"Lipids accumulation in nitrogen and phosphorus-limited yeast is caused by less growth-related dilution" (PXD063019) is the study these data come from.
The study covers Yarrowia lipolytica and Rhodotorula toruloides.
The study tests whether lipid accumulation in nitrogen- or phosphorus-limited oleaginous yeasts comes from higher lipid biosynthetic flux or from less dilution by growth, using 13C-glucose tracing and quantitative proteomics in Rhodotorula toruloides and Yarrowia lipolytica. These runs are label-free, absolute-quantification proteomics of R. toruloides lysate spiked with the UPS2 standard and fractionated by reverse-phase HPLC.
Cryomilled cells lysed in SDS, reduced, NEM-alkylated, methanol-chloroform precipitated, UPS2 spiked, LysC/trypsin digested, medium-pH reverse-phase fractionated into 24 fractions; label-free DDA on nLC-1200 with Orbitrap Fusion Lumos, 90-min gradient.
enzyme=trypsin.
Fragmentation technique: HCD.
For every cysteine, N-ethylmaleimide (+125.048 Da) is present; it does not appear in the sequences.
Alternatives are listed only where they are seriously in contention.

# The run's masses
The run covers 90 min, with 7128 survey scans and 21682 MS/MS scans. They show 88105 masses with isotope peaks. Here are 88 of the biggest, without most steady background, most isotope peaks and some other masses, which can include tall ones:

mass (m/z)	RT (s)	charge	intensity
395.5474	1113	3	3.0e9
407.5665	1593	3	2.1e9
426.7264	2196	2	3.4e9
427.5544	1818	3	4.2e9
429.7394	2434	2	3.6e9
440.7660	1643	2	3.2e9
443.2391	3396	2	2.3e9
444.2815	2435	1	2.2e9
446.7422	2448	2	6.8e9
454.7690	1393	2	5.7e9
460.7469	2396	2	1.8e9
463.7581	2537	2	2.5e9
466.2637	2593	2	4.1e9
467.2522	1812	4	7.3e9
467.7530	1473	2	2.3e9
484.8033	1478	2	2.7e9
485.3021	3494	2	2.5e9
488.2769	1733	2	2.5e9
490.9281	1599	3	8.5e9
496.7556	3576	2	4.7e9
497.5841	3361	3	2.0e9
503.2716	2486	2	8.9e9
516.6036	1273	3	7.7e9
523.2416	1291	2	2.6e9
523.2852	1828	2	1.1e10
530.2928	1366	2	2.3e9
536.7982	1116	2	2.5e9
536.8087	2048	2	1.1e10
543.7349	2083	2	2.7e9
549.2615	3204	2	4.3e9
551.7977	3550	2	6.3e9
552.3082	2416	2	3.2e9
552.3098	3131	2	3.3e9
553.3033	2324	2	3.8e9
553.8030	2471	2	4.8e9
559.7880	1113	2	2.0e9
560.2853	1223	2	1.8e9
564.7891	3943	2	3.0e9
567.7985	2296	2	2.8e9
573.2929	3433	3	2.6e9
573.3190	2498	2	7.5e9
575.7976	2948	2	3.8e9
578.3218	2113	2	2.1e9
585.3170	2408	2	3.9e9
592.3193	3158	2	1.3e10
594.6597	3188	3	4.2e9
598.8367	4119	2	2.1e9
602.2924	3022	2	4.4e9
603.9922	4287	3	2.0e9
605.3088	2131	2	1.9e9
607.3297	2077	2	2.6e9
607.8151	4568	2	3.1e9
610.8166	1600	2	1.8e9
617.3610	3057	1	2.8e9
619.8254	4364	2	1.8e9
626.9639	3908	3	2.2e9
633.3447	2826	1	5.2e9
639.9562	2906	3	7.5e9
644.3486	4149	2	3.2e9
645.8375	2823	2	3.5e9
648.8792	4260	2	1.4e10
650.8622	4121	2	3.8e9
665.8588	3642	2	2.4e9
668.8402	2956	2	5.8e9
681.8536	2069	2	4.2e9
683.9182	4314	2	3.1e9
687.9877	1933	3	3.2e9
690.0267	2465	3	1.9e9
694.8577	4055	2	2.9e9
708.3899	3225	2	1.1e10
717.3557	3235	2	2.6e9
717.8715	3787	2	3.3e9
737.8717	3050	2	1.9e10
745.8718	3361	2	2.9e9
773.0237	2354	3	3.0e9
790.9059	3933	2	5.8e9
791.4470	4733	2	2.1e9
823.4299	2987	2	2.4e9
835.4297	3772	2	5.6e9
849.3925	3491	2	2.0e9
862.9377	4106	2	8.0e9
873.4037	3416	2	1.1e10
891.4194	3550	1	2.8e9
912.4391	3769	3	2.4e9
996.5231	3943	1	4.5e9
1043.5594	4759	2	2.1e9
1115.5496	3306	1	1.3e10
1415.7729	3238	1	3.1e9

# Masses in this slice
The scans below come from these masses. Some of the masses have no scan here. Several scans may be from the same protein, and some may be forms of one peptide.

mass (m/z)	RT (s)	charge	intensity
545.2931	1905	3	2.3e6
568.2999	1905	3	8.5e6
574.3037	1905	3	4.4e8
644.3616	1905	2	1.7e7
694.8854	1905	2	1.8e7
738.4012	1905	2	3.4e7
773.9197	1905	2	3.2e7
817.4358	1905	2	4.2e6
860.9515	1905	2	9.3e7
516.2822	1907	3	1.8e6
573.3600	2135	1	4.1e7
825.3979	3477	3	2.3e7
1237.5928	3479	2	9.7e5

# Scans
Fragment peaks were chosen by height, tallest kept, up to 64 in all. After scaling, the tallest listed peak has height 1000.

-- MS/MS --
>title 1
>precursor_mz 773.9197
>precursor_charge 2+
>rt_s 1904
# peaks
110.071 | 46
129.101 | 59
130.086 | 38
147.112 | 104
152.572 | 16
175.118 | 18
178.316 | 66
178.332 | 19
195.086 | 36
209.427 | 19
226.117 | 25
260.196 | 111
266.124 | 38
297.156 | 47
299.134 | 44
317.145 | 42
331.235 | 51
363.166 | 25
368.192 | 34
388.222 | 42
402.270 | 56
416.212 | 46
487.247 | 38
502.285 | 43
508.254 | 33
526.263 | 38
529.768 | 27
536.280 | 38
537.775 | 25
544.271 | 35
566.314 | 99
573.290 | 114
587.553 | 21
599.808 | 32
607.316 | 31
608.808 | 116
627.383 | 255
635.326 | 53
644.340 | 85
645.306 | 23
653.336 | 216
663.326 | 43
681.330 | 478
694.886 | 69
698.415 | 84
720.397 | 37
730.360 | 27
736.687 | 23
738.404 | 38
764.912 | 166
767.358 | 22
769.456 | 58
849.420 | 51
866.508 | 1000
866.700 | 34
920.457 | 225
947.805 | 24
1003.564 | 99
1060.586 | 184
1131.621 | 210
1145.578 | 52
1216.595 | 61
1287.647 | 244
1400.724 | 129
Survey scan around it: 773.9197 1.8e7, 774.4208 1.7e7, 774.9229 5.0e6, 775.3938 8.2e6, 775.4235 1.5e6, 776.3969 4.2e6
Matched peaks: y1 +K at 147.112, y2 +L at 260.196, y3 +A at 331.235, y4 +A at 402.270, y7 +PGA at 627.383, y8 +A at 698.415, y9 +A at 769.456, y10 +P at 866.508, y11 +H at 1003.564, y11^2 at 502.285, y12 +G at 1060.586, y13 +A at 1131.621, y13^2 at 566.314, y16^2 +TGV at 694.886, y17^2 +S at 738.404, b4 at 317.145, b5 +V at 416.212, b6 +A at 487.247, b7 +G at 544.271, b8 +H at 681.330, b10 +PA at 849.420, b11 +A at 920.457, b13^2 +PG at 537.775, b14 +A at 1145.578, b14^2 at 573.290, b15 +A at 1216.595, b15^2 at 608.808, b16 +A at 1287.647, b17 +L at 1400.724, y1-H2O at 129.101, y1-NH3 at 130.086, b4-H2O at 299.134, b7-H2O at 526.263, b8-H2O at 663.326, b15-H2O^2 at 599.808, b16-H2O^2 at 635.326, a8 at 653.336, p-H2O^2 at 764.912, int. GH at 195.086, int. APG at 226.117, int. AGH at 266.124, int. AAPG at 297.156, int. PGAAA at 368.192, immonium H at 110.071
ID: ASTGVAGHPAAPGAAALK
Estimated probability: 0.99
Protein: BY PROTMAP: gi|647401328|emb|CDR47500.1| RHTO0S14e04324g1_1 [Rhodosporidium toruloides] (FGENESH: predicted gene_2.675, A0A0K3CAS6)

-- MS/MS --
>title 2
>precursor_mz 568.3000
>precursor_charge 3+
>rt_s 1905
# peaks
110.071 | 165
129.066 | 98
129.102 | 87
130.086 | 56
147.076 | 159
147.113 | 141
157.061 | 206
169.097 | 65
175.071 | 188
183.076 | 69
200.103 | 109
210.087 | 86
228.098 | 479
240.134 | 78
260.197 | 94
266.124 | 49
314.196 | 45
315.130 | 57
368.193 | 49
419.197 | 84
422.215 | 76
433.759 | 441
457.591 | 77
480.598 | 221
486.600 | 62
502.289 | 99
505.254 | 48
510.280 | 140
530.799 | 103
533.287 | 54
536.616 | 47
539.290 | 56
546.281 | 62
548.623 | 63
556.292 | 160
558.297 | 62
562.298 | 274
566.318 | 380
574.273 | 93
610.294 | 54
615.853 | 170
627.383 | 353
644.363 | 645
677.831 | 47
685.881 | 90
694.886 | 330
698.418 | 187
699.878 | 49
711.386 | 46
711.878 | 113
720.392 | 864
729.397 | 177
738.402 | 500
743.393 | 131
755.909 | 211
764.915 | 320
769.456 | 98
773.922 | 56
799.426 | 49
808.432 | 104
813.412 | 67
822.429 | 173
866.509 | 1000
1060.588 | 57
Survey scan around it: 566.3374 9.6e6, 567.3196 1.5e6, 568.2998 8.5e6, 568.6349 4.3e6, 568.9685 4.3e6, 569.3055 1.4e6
Matched peaks: y1 +K at 147.113, y2 +L at 260.197, y7 at 627.383, y7^2 at 314.196, y8 +A at 698.418, y9 +A at 769.456, y10 +P at 866.509, y10^2 at 433.759, y11^2 +H at 502.289, y12 +G at 1060.588, y12^2 at 530.799, y13^2 +A at 566.318, y14^2 +V at 615.853, y15^2 +G at 644.363, y16^2 +T at 694.886, y17^2 +S(-h2o) at 729.397, y17^3 at 486.600, y18^2 +A at 764.915, y18^3 at 510.280, y19^2 +S at 808.432, y19^3 at 539.290, b2 +SS at 175.071, b4 +AS(-h2o) at 315.130, b10^2 at 419.197, y1-H2O at 129.102, y1-NH3 at 130.086, y16-H2O^2 at 685.881, y17-H2O^2 at 720.392, y18-H2O^2 at 755.909, y19-H2O^2 at 799.426, b2-H2O at 157.061, b3-H2O at 228.098, b17-H2O^2 at 677.831, a2 at 147.076, p-H2O^3 at 562.298, int. AG at 129.066, int. PA at 169.097, int. GAA at 200.103, int. PAA at 240.134, int. AGH at 266.124, int. PGAAA at 368.193, immonium H at 110.071
ID: SSAS(-h2o)TGVAGHPAAPGAAALK
Estimated probability: 0.40
Alternative assignments: SSAST(-h2o)GVAGHPAAPGAAALK (0.30); SS(-h2o)ASTGVAGHPAAPGAAALK (0.10); other (0.20)
Same sequence; the site is what is uncertain.
Protein: BY PROTMAP: gi|647401328|emb|CDR47500.1| RHTO0S14e04324g1_1 [Rhodosporidium toruloides] (FGENESH: predicted gene_2.675, A0A0K3CAS6)

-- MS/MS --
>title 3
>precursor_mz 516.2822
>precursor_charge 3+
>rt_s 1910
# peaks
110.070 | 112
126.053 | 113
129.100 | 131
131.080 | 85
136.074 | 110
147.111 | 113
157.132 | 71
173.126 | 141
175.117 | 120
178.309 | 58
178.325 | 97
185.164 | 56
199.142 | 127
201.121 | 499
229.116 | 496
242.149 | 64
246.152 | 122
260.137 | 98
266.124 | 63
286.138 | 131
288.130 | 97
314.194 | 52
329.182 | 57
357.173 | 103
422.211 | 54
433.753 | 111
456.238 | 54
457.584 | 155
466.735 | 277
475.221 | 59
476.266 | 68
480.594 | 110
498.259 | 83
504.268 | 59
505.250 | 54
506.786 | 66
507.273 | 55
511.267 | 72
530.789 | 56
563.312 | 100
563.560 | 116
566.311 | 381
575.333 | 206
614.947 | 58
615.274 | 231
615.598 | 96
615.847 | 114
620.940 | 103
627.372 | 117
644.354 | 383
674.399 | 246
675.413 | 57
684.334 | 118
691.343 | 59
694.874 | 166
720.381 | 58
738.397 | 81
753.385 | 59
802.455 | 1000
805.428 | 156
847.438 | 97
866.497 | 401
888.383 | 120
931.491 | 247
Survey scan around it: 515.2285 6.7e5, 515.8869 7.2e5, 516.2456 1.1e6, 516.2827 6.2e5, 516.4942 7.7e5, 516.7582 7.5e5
The same neutral mass as scan 1, in a different charge state and at about the same time. Recurring here: that scan's y1, y7, y10, y13^2, y16^2 and y17^2.
Matched peaks: y1 +K at 147.111, y7 at 627.372, y7^2 at 314.194, y10 +PAA at 866.497, y10^2 at 433.753, y12^2 +GH at 530.789, y13^2 +A at 566.311, y14^2 +V at 615.847, y15^2 +G at 644.354, y16^2 +T at 694.874, y17^2 +S at 738.397, y1-H2O at 129.100, a2 at 131.080, int. AGH at 266.124, immonium H at 110.070
ID: ASTGVAGHPAAPGAAALK
Estimated probability: 0.99
Protein: BY PROTMAP: gi|647401328|emb|CDR47500.1| RHTO0S14e04324g1_1 [Rhodosporidium toruloides] (FGENESH: predicted gene_2.675, A0A0K3CAS6)

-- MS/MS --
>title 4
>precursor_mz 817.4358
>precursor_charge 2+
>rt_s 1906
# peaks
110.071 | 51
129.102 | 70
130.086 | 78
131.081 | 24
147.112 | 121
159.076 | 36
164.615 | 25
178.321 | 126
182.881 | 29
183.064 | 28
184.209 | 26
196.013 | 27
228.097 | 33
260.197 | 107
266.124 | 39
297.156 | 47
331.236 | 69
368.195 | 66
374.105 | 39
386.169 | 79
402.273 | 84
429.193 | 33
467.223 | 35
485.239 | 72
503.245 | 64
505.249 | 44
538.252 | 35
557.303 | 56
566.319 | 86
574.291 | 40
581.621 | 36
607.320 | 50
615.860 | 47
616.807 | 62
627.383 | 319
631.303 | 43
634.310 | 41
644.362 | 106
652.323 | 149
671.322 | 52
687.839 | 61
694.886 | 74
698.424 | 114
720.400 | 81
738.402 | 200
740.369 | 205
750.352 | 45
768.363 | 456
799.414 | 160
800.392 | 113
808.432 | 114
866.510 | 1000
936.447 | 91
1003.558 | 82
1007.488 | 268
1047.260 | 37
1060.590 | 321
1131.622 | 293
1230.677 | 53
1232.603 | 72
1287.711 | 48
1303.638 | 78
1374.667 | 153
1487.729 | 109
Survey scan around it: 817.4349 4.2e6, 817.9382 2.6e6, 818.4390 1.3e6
Compared with scan 1, the neutral mass is about 87.03 Da heavier. The two peak together, so the shorter may have broken off the longer in the ion source. Shared peaks include that scan's y8, y10, y11, y12, y13, y13^2, y16^2 and y17^2. Moved by the same mass: that scan's b5 to 503.245 (b6 here), b6 to 574.291 (b7 here), b7 to 631.303 (b8 here), b8 to 768.363 (b9 here), b10 to 936.447 (b11 here).
Matched peaks: y1 +K at 147.112, y2 +L at 260.197, y3 +A at 331.236, y4 +A at 402.273, y7 +PGA at 627.383, y8 +A at 698.424, y10 +PA at 866.510, y11 +H at 1003.558, y12 +G at 1060.590, y13 +A at 1131.622, y13^2 at 566.319, y14 +V at 1230.677, y14^2 at 615.860, y15 +G at 1287.711, y15^2 at 644.362, y16^2 +T at 694.886, y17^2 +S at 738.402, b2 +SA at 159.076, b6 at 503.245, b7 +A at 574.291, b8 +G at 631.303, b9 +H at 768.363, b11 +PA at 936.447, b12 +A at 1007.488, b15 +PGA at 1232.603, b15^2 at 616.807, b16 +A at 1303.638, b16^2 at 652.323, b17 +A at 1374.667, b17^2 at 687.839, y1-H2O at 129.102, y1-NH3 at 130.086, b3-H2O at 228.097, b5-H2O at 386.169, b6-H2O at 485.239, b9-H2O at 750.352, a2 at 131.081, a9 at 740.369, p-H2O^2 at 808.432, int. AGH at 266.124, int. AAPG at 297.156, int. PGAAA at 368.195, immonium H at 110.071
ID: SASTGVAGHPAAPGAAALK
Estimated probability: 0.99
Protein: BY PROTMAP: gi|647401328|emb|CDR47500.1| RHTO0S14e04324g1_1 [Rhodosporidium toruloides] (FGENESH: predicted gene_2.675, A0A0K3CAS6)

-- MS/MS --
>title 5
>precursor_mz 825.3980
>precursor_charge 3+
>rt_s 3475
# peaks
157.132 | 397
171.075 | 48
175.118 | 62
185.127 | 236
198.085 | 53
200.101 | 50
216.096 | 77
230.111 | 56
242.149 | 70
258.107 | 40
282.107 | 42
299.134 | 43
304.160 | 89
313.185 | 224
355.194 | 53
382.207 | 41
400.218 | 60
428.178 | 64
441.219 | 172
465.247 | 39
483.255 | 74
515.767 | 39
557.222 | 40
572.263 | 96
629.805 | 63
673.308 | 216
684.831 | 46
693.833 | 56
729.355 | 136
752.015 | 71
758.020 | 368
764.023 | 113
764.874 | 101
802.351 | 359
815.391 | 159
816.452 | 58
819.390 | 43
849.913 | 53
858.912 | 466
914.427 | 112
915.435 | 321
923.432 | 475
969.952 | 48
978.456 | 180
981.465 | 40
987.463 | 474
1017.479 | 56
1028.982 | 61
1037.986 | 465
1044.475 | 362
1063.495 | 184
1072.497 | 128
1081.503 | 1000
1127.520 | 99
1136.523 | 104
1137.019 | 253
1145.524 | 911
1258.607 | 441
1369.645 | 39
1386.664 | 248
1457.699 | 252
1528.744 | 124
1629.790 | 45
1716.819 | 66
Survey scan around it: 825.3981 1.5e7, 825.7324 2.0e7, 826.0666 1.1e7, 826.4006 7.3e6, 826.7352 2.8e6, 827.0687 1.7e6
Matched peaks: y1 +R at 175.118, y2 +E at 304.160, y3 +H at 441.219, y4 +M at 572.263, y5 +T at 673.308, y6 +E at 802.351, y7 +L at 915.435, y8 +E at 1044.475, y9 +T at 1145.524, y10 +L at 1258.607, y10^2 at 629.805, y11 +Q at 1386.664, y11^2 at 693.833, y12 +A at 1457.699, y12^2 at 729.355, y13 +A at 1528.744, y13^2 at 764.874, y14 +T at 1629.790, y14^2 at 815.391, y15 +S at 1716.819, y15^2 at 858.912, y16^2 +E at 923.432, y17^2 +Q at 987.463, y18^2 +T at 1037.986, y19^2 +S at 1081.503, y20^3 +Q at 764.023, b2 +AL at 185.127, b3 +Q at 313.185, b4 +S at 400.218, b10 at 1017.479, y9-H2O at 1127.520, y11-NH3 at 1369.645, y11-H2O^2 at 684.831, y15-H2O^2 at 849.913, y16-H2O^2 at 914.427, y17-H2O^2 at 978.456, y18-H2O^2 at 1028.982, y19-H2O^2 at 1072.497, y20-H2O^2 at 1136.523, y20-NH3^2 at 1137.019, b4-H2O at 382.207, b5-H2O at 483.255, a2 at 157.132, p-H2O^3 at 819.390, int. QS-H2O at 198.085, int. AQ at 200.101, int. QS at 216.096, int. TQ at 230.111, int. LQ at 242.149, int. QE at 258.107
ID: ALQSTQESTAAQLTELETMHER
Estimated probability: 0.99
Protein: BY PROTMAP: gi|647401328|emb|CDR47500.1| RHTO0S14e04324g1_1 [Rhodosporidium toruloides] (FGENESH: predicted gene_2.675, A0A0K3CAS6)

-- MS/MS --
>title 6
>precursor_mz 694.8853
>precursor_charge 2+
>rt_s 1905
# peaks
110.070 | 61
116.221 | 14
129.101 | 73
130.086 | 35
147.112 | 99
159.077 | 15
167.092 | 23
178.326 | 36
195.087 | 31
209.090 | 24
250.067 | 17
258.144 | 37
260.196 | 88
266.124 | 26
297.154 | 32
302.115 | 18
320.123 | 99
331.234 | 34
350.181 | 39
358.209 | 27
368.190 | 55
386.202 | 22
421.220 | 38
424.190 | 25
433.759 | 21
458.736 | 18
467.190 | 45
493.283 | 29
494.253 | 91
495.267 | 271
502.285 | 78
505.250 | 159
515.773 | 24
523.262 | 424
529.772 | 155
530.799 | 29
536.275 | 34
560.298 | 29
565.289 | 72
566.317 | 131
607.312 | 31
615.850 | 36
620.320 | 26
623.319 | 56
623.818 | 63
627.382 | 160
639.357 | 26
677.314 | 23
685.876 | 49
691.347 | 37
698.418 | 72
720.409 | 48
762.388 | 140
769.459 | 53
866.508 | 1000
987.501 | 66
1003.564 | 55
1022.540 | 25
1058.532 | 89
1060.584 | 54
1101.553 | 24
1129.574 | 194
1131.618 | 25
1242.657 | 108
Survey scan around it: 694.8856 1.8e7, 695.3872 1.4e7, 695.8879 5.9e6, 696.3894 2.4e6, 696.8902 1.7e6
Against scan 3, this peptide measures about 158.07 Da lighter. The two peak together, so the shorter may have broken off the longer in the ion source. Recurring here: scan 3's y1, y7, y10, y10^2, y12^2, y13^2 and y14^2.
Matched peaks: y1 +K at 147.112, y2 +L at 260.196, y3 +A at 331.234, y7 at 627.382, y8 +A at 698.418, y9 +A at 769.459, y10 +P at 866.508, y10^2 at 433.759, y11 +H at 1003.564, y11^2 at 502.285, y12 +G at 1060.584, y12^2 at 530.799, y13 +A at 1131.618, y13^2 at 566.317, y14^2 +V at 615.850, b2 +TG at 159.077, b3 +V at 258.144, b5 +AG at 386.202, b6 +H at 523.262, b7 +P at 620.320, b8 +A at 691.347, b9 +A at 762.388, b11^2 +PG at 458.736, b12 +A at 987.501, b12^2 at 494.253, b13 +A at 1058.532, b13^2 at 529.772, b14 +A at 1129.574, b14^2 at 565.289, b15 +L at 1242.657, y1-H2O at 129.101, y1-NH3 at 130.086, b5-H2O at 368.190, b6-H2O at 505.250, b10-H2O^2 at 421.220, a5 at 358.209, a6 at 495.267, p-H2O^2 at 685.876, int. GH-CO at 167.092, int. GH at 195.087, int. AGH at 266.124, int. AAPG at 297.154, immonium H at 110.070
ID: TGVAGHPAAPGAAALK
Estimated probability: 0.99
Protein: BY PROTMAP: gi|647401328|emb|CDR47500.1| RHTO0S14e04324g1_1 [Rhodosporidium toruloides] (FGENESH: predicted gene_2.675, A0A0K3CAS6)

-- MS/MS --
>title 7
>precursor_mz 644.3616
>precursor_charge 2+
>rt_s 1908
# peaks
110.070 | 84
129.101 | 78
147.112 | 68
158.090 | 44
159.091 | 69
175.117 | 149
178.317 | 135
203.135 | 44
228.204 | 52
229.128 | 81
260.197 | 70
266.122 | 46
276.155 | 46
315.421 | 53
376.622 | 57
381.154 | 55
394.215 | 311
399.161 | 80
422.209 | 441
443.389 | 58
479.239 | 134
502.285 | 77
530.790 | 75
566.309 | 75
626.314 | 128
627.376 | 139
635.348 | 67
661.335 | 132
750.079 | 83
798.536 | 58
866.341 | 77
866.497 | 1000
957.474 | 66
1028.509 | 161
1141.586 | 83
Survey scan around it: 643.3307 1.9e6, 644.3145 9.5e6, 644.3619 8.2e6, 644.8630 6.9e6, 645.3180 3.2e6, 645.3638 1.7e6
Compared with scan 6, the neutral mass is about 101.05 Da lighter. The two peak together, so the shorter may have broken off the longer in the ion source. Shared peaks include scan 6's y1, y2, y7, y10, y11^2, y12^2 and y13^2. Shifted by that mass, divided by the ion's charge: that scan's b6 to 422.209 (b5 here), b9 to 661.335 (b8 here), b13 to 957.474 (b12 here), b13^2 to 479.239 (b12^2 here), b14 to 1028.509 (b13 here).
Matched peaks: y1 +K at 147.112, y2 +L at 260.197, y7 at 627.376, y10 +PAA at 866.497, y11^2 +H at 502.285, y12^2 +G at 530.790, y13^2 +A at 566.309, b5 at 422.209, b8 +PAA at 661.335, b12 at 957.474, b12^2 at 479.239, b13 +A at 1028.509, b14 +L at 1141.586, a2 at 129.101, a5 at 394.215, p-H2O^2 at 635.348, int. AGH at 266.122, immonium H at 110.070
ID: GVAGHPAAPGAAALK
Estimated probability: 0.99
Protein: BY PROTMAP: gi|647401328|emb|CDR47500.1| RHTO0S14e04324g1_1 [Rhodosporidium toruloides] (FGENESH: predicted gene_2.675, A0A0K3CAS6)

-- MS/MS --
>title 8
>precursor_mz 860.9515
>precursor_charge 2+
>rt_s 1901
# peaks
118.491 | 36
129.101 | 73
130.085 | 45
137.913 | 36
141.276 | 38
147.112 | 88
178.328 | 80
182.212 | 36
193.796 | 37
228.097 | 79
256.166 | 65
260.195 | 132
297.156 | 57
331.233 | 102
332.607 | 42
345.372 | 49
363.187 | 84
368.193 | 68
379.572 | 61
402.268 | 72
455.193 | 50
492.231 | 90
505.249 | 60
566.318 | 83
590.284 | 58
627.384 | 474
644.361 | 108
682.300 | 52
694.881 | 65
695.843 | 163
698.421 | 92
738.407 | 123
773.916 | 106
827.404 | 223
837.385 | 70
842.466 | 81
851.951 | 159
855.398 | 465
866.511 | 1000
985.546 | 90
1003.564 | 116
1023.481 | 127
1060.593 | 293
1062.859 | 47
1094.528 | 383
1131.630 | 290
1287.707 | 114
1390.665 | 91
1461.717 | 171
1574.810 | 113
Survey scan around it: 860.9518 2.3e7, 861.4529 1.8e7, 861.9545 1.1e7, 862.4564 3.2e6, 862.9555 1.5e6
Compared with scan 4, the neutral mass is about 87.03 Da heavier. The two peak together, so the shorter may have broken off the longer in the ion source. Shared peaks include that scan's y11, y12, y13, y13^2, y15, y15^2, y16^2 and y17^2. Shifted by that mass: scan 4's b6 to 590.284 (b7 here), b9 to 855.398 (b10 here), b11 to 1023.481 (b12 here), b12 to 1094.528 (b13 here), b16 to 1390.665 (b17 here).
Matched peaks: y1 +K at 147.112, y2 +L at 260.195, y3 +A at 331.233, y4 +A at 402.268, y7 +PGA at 627.384, y8 +A at 698.421, y10 +PA at 866.511, y11 +H at 1003.564, y12 +G at 1060.593, y13 +A at 1131.630, y13^2 at 566.318, y15 +GV at 1287.707, y15^2 at 644.361, y16^2 +T at 694.881, y17^2 +S at 738.407, y18^2 +A at 773.916, b7 at 590.284, b10 +AGH at 855.398, b12 +PA at 1023.481, b13 +A at 1094.528, b17 at 1390.665, b17^2 at 695.843, b18 +A at 1461.717, b19 +L at 1574.810, y1-H2O at 129.101, y1-NH3 at 130.085, b3-H2O at 228.097, b10-H2O at 837.385, a10 at 827.404, p-H2O^2 at 851.951, int. AAL at 256.166, int. AAPG at 297.156, int. PGAAA at 368.193
ID: SSASTGVAGHPAAPGAAALK
Estimated probability: 0.99
Protein: BY PROTMAP: gi|647401328|emb|CDR47500.1| RHTO0S14e04324g1_1 [Rhodosporidium toruloides] (FGENESH: predicted gene_2.675, A0A0K3CAS6)

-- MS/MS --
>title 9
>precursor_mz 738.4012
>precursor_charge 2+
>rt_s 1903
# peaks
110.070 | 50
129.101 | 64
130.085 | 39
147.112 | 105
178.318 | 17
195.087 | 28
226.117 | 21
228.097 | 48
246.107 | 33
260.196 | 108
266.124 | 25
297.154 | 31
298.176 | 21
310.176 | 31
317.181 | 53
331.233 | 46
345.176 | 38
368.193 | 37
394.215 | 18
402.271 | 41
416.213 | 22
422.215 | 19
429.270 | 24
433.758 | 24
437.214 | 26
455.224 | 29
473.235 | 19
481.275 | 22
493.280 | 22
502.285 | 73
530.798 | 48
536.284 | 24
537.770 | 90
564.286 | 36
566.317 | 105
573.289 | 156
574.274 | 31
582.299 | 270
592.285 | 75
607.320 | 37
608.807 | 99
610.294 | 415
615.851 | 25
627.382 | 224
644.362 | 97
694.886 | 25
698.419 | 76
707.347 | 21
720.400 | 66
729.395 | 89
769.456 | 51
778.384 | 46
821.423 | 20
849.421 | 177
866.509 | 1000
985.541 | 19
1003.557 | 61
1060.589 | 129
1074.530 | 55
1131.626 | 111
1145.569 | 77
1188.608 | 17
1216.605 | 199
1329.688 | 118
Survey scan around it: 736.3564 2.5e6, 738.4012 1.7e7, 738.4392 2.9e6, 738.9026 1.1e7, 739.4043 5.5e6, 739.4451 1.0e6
Compared with scan 3, this peptide measures about 71.04 Da lighter. The two peak together, so the shorter may have broken off the longer in the ion source. The peaks in common include scan 3's y7, y10, y10^2, y12^2, y13^2, y14^2, y15^2 and y16^2.
Matched peaks: y1 +K at 147.112, y2 +L at 260.196, y3 +A at 331.233, y4 +A at 402.271, y7 +PGA at 627.382, y8 +A at 698.419, y9 +A at 769.456, y10 +P at 866.509, y10^2 at 433.758, y11^2 +H at 502.285, y12 +G at 1060.589, y12^2 at 530.798, y13 +A at 1131.626, y13^2 at 566.317, y14^2 +V at 615.851, y15^2 +G at 644.362, y16^2 +T at 694.886, b3 +STG at 246.107, b4 +V at 345.176, b5 +A at 416.213, b6 +G at 473.235, b7 +H at 610.294, b8 +P at 707.347, b9 +A at 778.384, b10 +A at 849.421, b13 +PGA at 1074.530, b13^2 at 537.770, b14 +A at 1145.569, b14^2 at 573.289, b15 +A at 1216.605, b15^2 at 608.807, b16 +L at 1329.688, y1-H2O at 129.101, y1-NH3 at 130.085, b3-H2O at 228.097, b6-H2O at 455.224, b7-H2O at 592.285, b14-H2O^2 at 564.286, a4 at 317.181, a7 at 582.299, a10 at 821.423, a15 at 1188.608, p-H2O^2 at 729.395, int. GH at 195.087, int. APG at 226.117, int. AGH at 266.124, int. AAPG at 297.154, int. PGAAA at 368.193, int. PGAAAL at 481.275, immonium H at 110.070
ID: STGVAGHPAAPGAAALK
Estimated probability: 0.99
Protein: BY PROTMAP: gi|647401328|emb|CDR47500.1| RHTO0S14e04324g1_1 [Rhodosporidium toruloides] (FGENESH: predicted gene_2.675, A0A0K3CAS6)

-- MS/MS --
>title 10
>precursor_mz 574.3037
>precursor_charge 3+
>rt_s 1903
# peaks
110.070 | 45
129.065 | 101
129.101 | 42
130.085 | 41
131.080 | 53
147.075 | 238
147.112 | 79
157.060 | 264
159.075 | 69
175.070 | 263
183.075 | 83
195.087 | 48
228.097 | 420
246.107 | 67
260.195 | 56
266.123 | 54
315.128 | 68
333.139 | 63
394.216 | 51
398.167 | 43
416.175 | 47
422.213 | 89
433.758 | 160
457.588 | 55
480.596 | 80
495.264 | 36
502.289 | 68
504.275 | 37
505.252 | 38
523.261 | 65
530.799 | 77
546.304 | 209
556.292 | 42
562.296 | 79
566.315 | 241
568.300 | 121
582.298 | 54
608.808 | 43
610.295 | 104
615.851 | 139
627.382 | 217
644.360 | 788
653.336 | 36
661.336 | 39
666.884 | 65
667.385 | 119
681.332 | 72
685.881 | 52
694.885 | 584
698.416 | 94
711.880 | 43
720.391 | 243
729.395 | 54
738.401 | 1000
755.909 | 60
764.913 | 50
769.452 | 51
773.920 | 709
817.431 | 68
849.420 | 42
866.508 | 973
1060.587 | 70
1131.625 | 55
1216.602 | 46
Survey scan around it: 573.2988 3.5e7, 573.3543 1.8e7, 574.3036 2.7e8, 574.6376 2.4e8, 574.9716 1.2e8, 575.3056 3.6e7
The same neutral mass as scan 8, at another charge and at about the same time. Shared peaks include scan 8's y10, y12, y13, y13^2, y15^2, y16^2, y17^2 and y18^2.
Matched peaks: y1 +K at 147.112, y2 +L at 260.195, y7 at 627.382, y8 +A at 698.416, y9 +A at 769.452, y10 +P at 866.508, y10^2 at 433.758, y11^2 +H at 502.289, y12 +G at 1060.587, y12^2 at 530.799, y13 +A at 1131.625, y13^2 at 566.315, y14^2 +V at 615.851, y15^2 +G at 644.360, y16^2 +T at 694.885, y17^2 +S at 738.401, y18^2 +A at 773.920, y19^2 +S at 817.431, b2 +SS at 175.070, b3 +A at 246.107, b4 +S at 333.139, y1-H2O at 129.101, y1-NH3 at 130.085, y16-H2O^2 at 685.881, y17-H2O^2 at 729.395, y18-H2O^2 at 764.913, b2-H2O at 157.060, b3-H2O at 228.097, b4-H2O at 315.128, b5-H2O at 416.175, a2 at 147.075, p-H2O^3 at 568.300, int. AG at 129.065, int. SA-CO at 131.080, int. SA at 159.075, int. GH at 195.087, int. AGH at 266.123, immonium H at 110.070
ID: SSASTGVAGHPAAPGAAALK
Estimated probability: 0.99
Protein: BY PROTMAP: gi|647401328|emb|CDR47500.1| RHTO0S14e04324g1_1 [Rhodosporidium toruloides] (FGENESH: predicted gene_2.675, A0A0K3CAS6)

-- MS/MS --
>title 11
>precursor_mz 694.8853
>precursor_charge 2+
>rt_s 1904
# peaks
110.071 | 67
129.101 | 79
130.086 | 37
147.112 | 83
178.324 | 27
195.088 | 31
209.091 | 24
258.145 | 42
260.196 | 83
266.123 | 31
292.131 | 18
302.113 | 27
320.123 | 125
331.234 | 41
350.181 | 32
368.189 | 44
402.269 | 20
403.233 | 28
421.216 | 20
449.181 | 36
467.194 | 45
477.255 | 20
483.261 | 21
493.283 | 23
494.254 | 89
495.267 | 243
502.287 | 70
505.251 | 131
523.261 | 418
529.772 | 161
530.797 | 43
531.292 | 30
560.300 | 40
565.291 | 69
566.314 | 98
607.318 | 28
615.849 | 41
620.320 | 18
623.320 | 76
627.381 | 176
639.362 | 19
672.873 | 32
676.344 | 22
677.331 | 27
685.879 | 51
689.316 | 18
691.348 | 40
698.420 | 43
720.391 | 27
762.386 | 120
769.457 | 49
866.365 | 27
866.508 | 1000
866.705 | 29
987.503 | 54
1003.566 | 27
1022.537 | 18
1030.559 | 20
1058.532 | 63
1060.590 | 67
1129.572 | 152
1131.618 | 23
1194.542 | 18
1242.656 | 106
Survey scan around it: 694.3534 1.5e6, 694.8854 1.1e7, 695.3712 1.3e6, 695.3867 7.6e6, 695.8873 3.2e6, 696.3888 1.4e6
The same precursor as scan 6 and at about the same time. The peaks in common include that scan's y10, y11, y11^2, y12, y12^2, y13, y13^2 and y14^2.
Matched peaks: y1 +K at 147.112, y2 +L at 260.196, y3 +A at 331.234, y4 +A at 402.269, y7 +PGA at 627.381, y8 +A at 698.420, y9 +A at 769.457, y10 +P at 866.508, y11 +H at 1003.566, y11^2 at 502.287, y12 +G at 1060.590, y12^2 at 530.797, y13 +A at 1131.618, y13^2 at 566.314, y14^2 +V at 615.849, b3 +TGV at 258.145, b6 +AGH at 523.261, b7 +P at 620.320, b8 +A at 691.348, b9 +A at 762.386, b12 +PGA at 987.503, b12^2 at 494.254, b13 +A at 1058.532, b13^2 at 529.772, b14 +A at 1129.572, b14^2 at 565.291, b15 +L at 1242.656, y1-H2O at 129.101, y1-NH3 at 130.086, b5-H2O at 368.189, b6-H2O at 505.251, b10-H2O^2 at 421.216, a6 at 495.267, p-H2O^2 at 685.879, int. GH at 195.088, int. AGH at 266.123, immonium H at 110.071
ID: TGVAGHPAAPGAAALK
Estimated probability: 0.99
Protein: BY PROTMAP: gi|647401328|emb|CDR47500.1| RHTO0S14e04324g1_1 [Rhodosporidium toruloides] (FGENESH: predicted gene_2.675, A0A0K3CAS6)

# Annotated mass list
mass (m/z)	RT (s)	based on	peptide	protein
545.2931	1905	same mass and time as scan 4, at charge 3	SASTGVAGHPAAPGAAALK	BY PROTMAP: gi|647401328|emb|CDR47500.1| RHTO0S14e04324g1_1 [Rhodosporidium toruloides] (A0A0K3CAS6)
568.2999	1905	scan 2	SSAS(-h2o)TGVAGHPAAPGAAALK (site uncertain)	BY PROTMAP: gi|647401328|emb|CDR47500.1| RHTO0S14e04324g1_1 [Rhodosporidium toruloides] (A0A0K3CAS6)
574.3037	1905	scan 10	SSASTGVAGHPAAPGAAALK	BY PROTMAP: gi|647401328|emb|CDR47500.1| RHTO0S14e04324g1_1 [Rhodosporidium toruloides] (A0A0K3CAS6)
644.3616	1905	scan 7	GVAGHPAAPGAAALK	BY PROTMAP: gi|647401328|emb|CDR47500.1| RHTO0S14e04324g1_1 [Rhodosporidium toruloides] (A0A0K3CAS6)
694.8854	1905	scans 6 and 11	TGVAGHPAAPGAAALK	BY PROTMAP: gi|647401328|emb|CDR47500.1| RHTO0S14e04324g1_1 [Rhodosporidium toruloides] (A0A0K3CAS6)
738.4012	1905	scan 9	STGVAGHPAAPGAAALK	BY PROTMAP: gi|647401328|emb|CDR47500.1| RHTO0S14e04324g1_1 [Rhodosporidium toruloides] (A0A0K3CAS6)
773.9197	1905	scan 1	ASTGVAGHPAAPGAAALK	BY PROTMAP: gi|647401328|emb|CDR47500.1| RHTO0S14e04324g1_1 [Rhodosporidium toruloides] (A0A0K3CAS6)
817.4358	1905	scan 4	SASTGVAGHPAAPGAAALK	BY PROTMAP: gi|647401328|emb|CDR47500.1| RHTO0S14e04324g1_1 [Rhodosporidium toruloides] (A0A0K3CAS6)
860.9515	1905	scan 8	SSASTGVAGHPAAPGAAALK	BY PROTMAP: gi|647401328|emb|CDR47500.1| RHTO0S14e04324g1_1 [Rhodosporidium toruloides] (A0A0K3CAS6)
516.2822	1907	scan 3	ASTGVAGHPAAPGAAALK	BY PROTMAP: gi|647401328|emb|CDR47500.1| RHTO0S14e04324g1_1 [Rhodosporidium toruloides] (A0A0K3CAS6)
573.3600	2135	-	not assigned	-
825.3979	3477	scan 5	ALQSTQESTAAQLTELETMHER	BY PROTMAP: gi|647401328|emb|CDR47500.1| RHTO0S14e04324g1_1 [Rhodosporidium toruloides] (A0A0K3CAS6)
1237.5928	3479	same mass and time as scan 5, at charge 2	ALQSTQESTAAQLTELETMHER	BY PROTMAP: gi|647401328|emb|CDR47500.1| RHTO0S14e04324g1_1 [Rhodosporidium toruloides] (A0A0K3CAS6)

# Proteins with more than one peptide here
- Scans 1, 2, 3, 4, 5, 6, 7, 8, 9, 10 and 11: 7 peptides of BY PROTMAP: gi|647401328|emb|CDR47500.1| RHTO0S14e04324g1_1 [Rhodosporidium toruloides] (FGENESH: predicted gene_2.675, A0A0K3CAS6). These scans cover residues 320-339 and 862-883 of its 995 residues.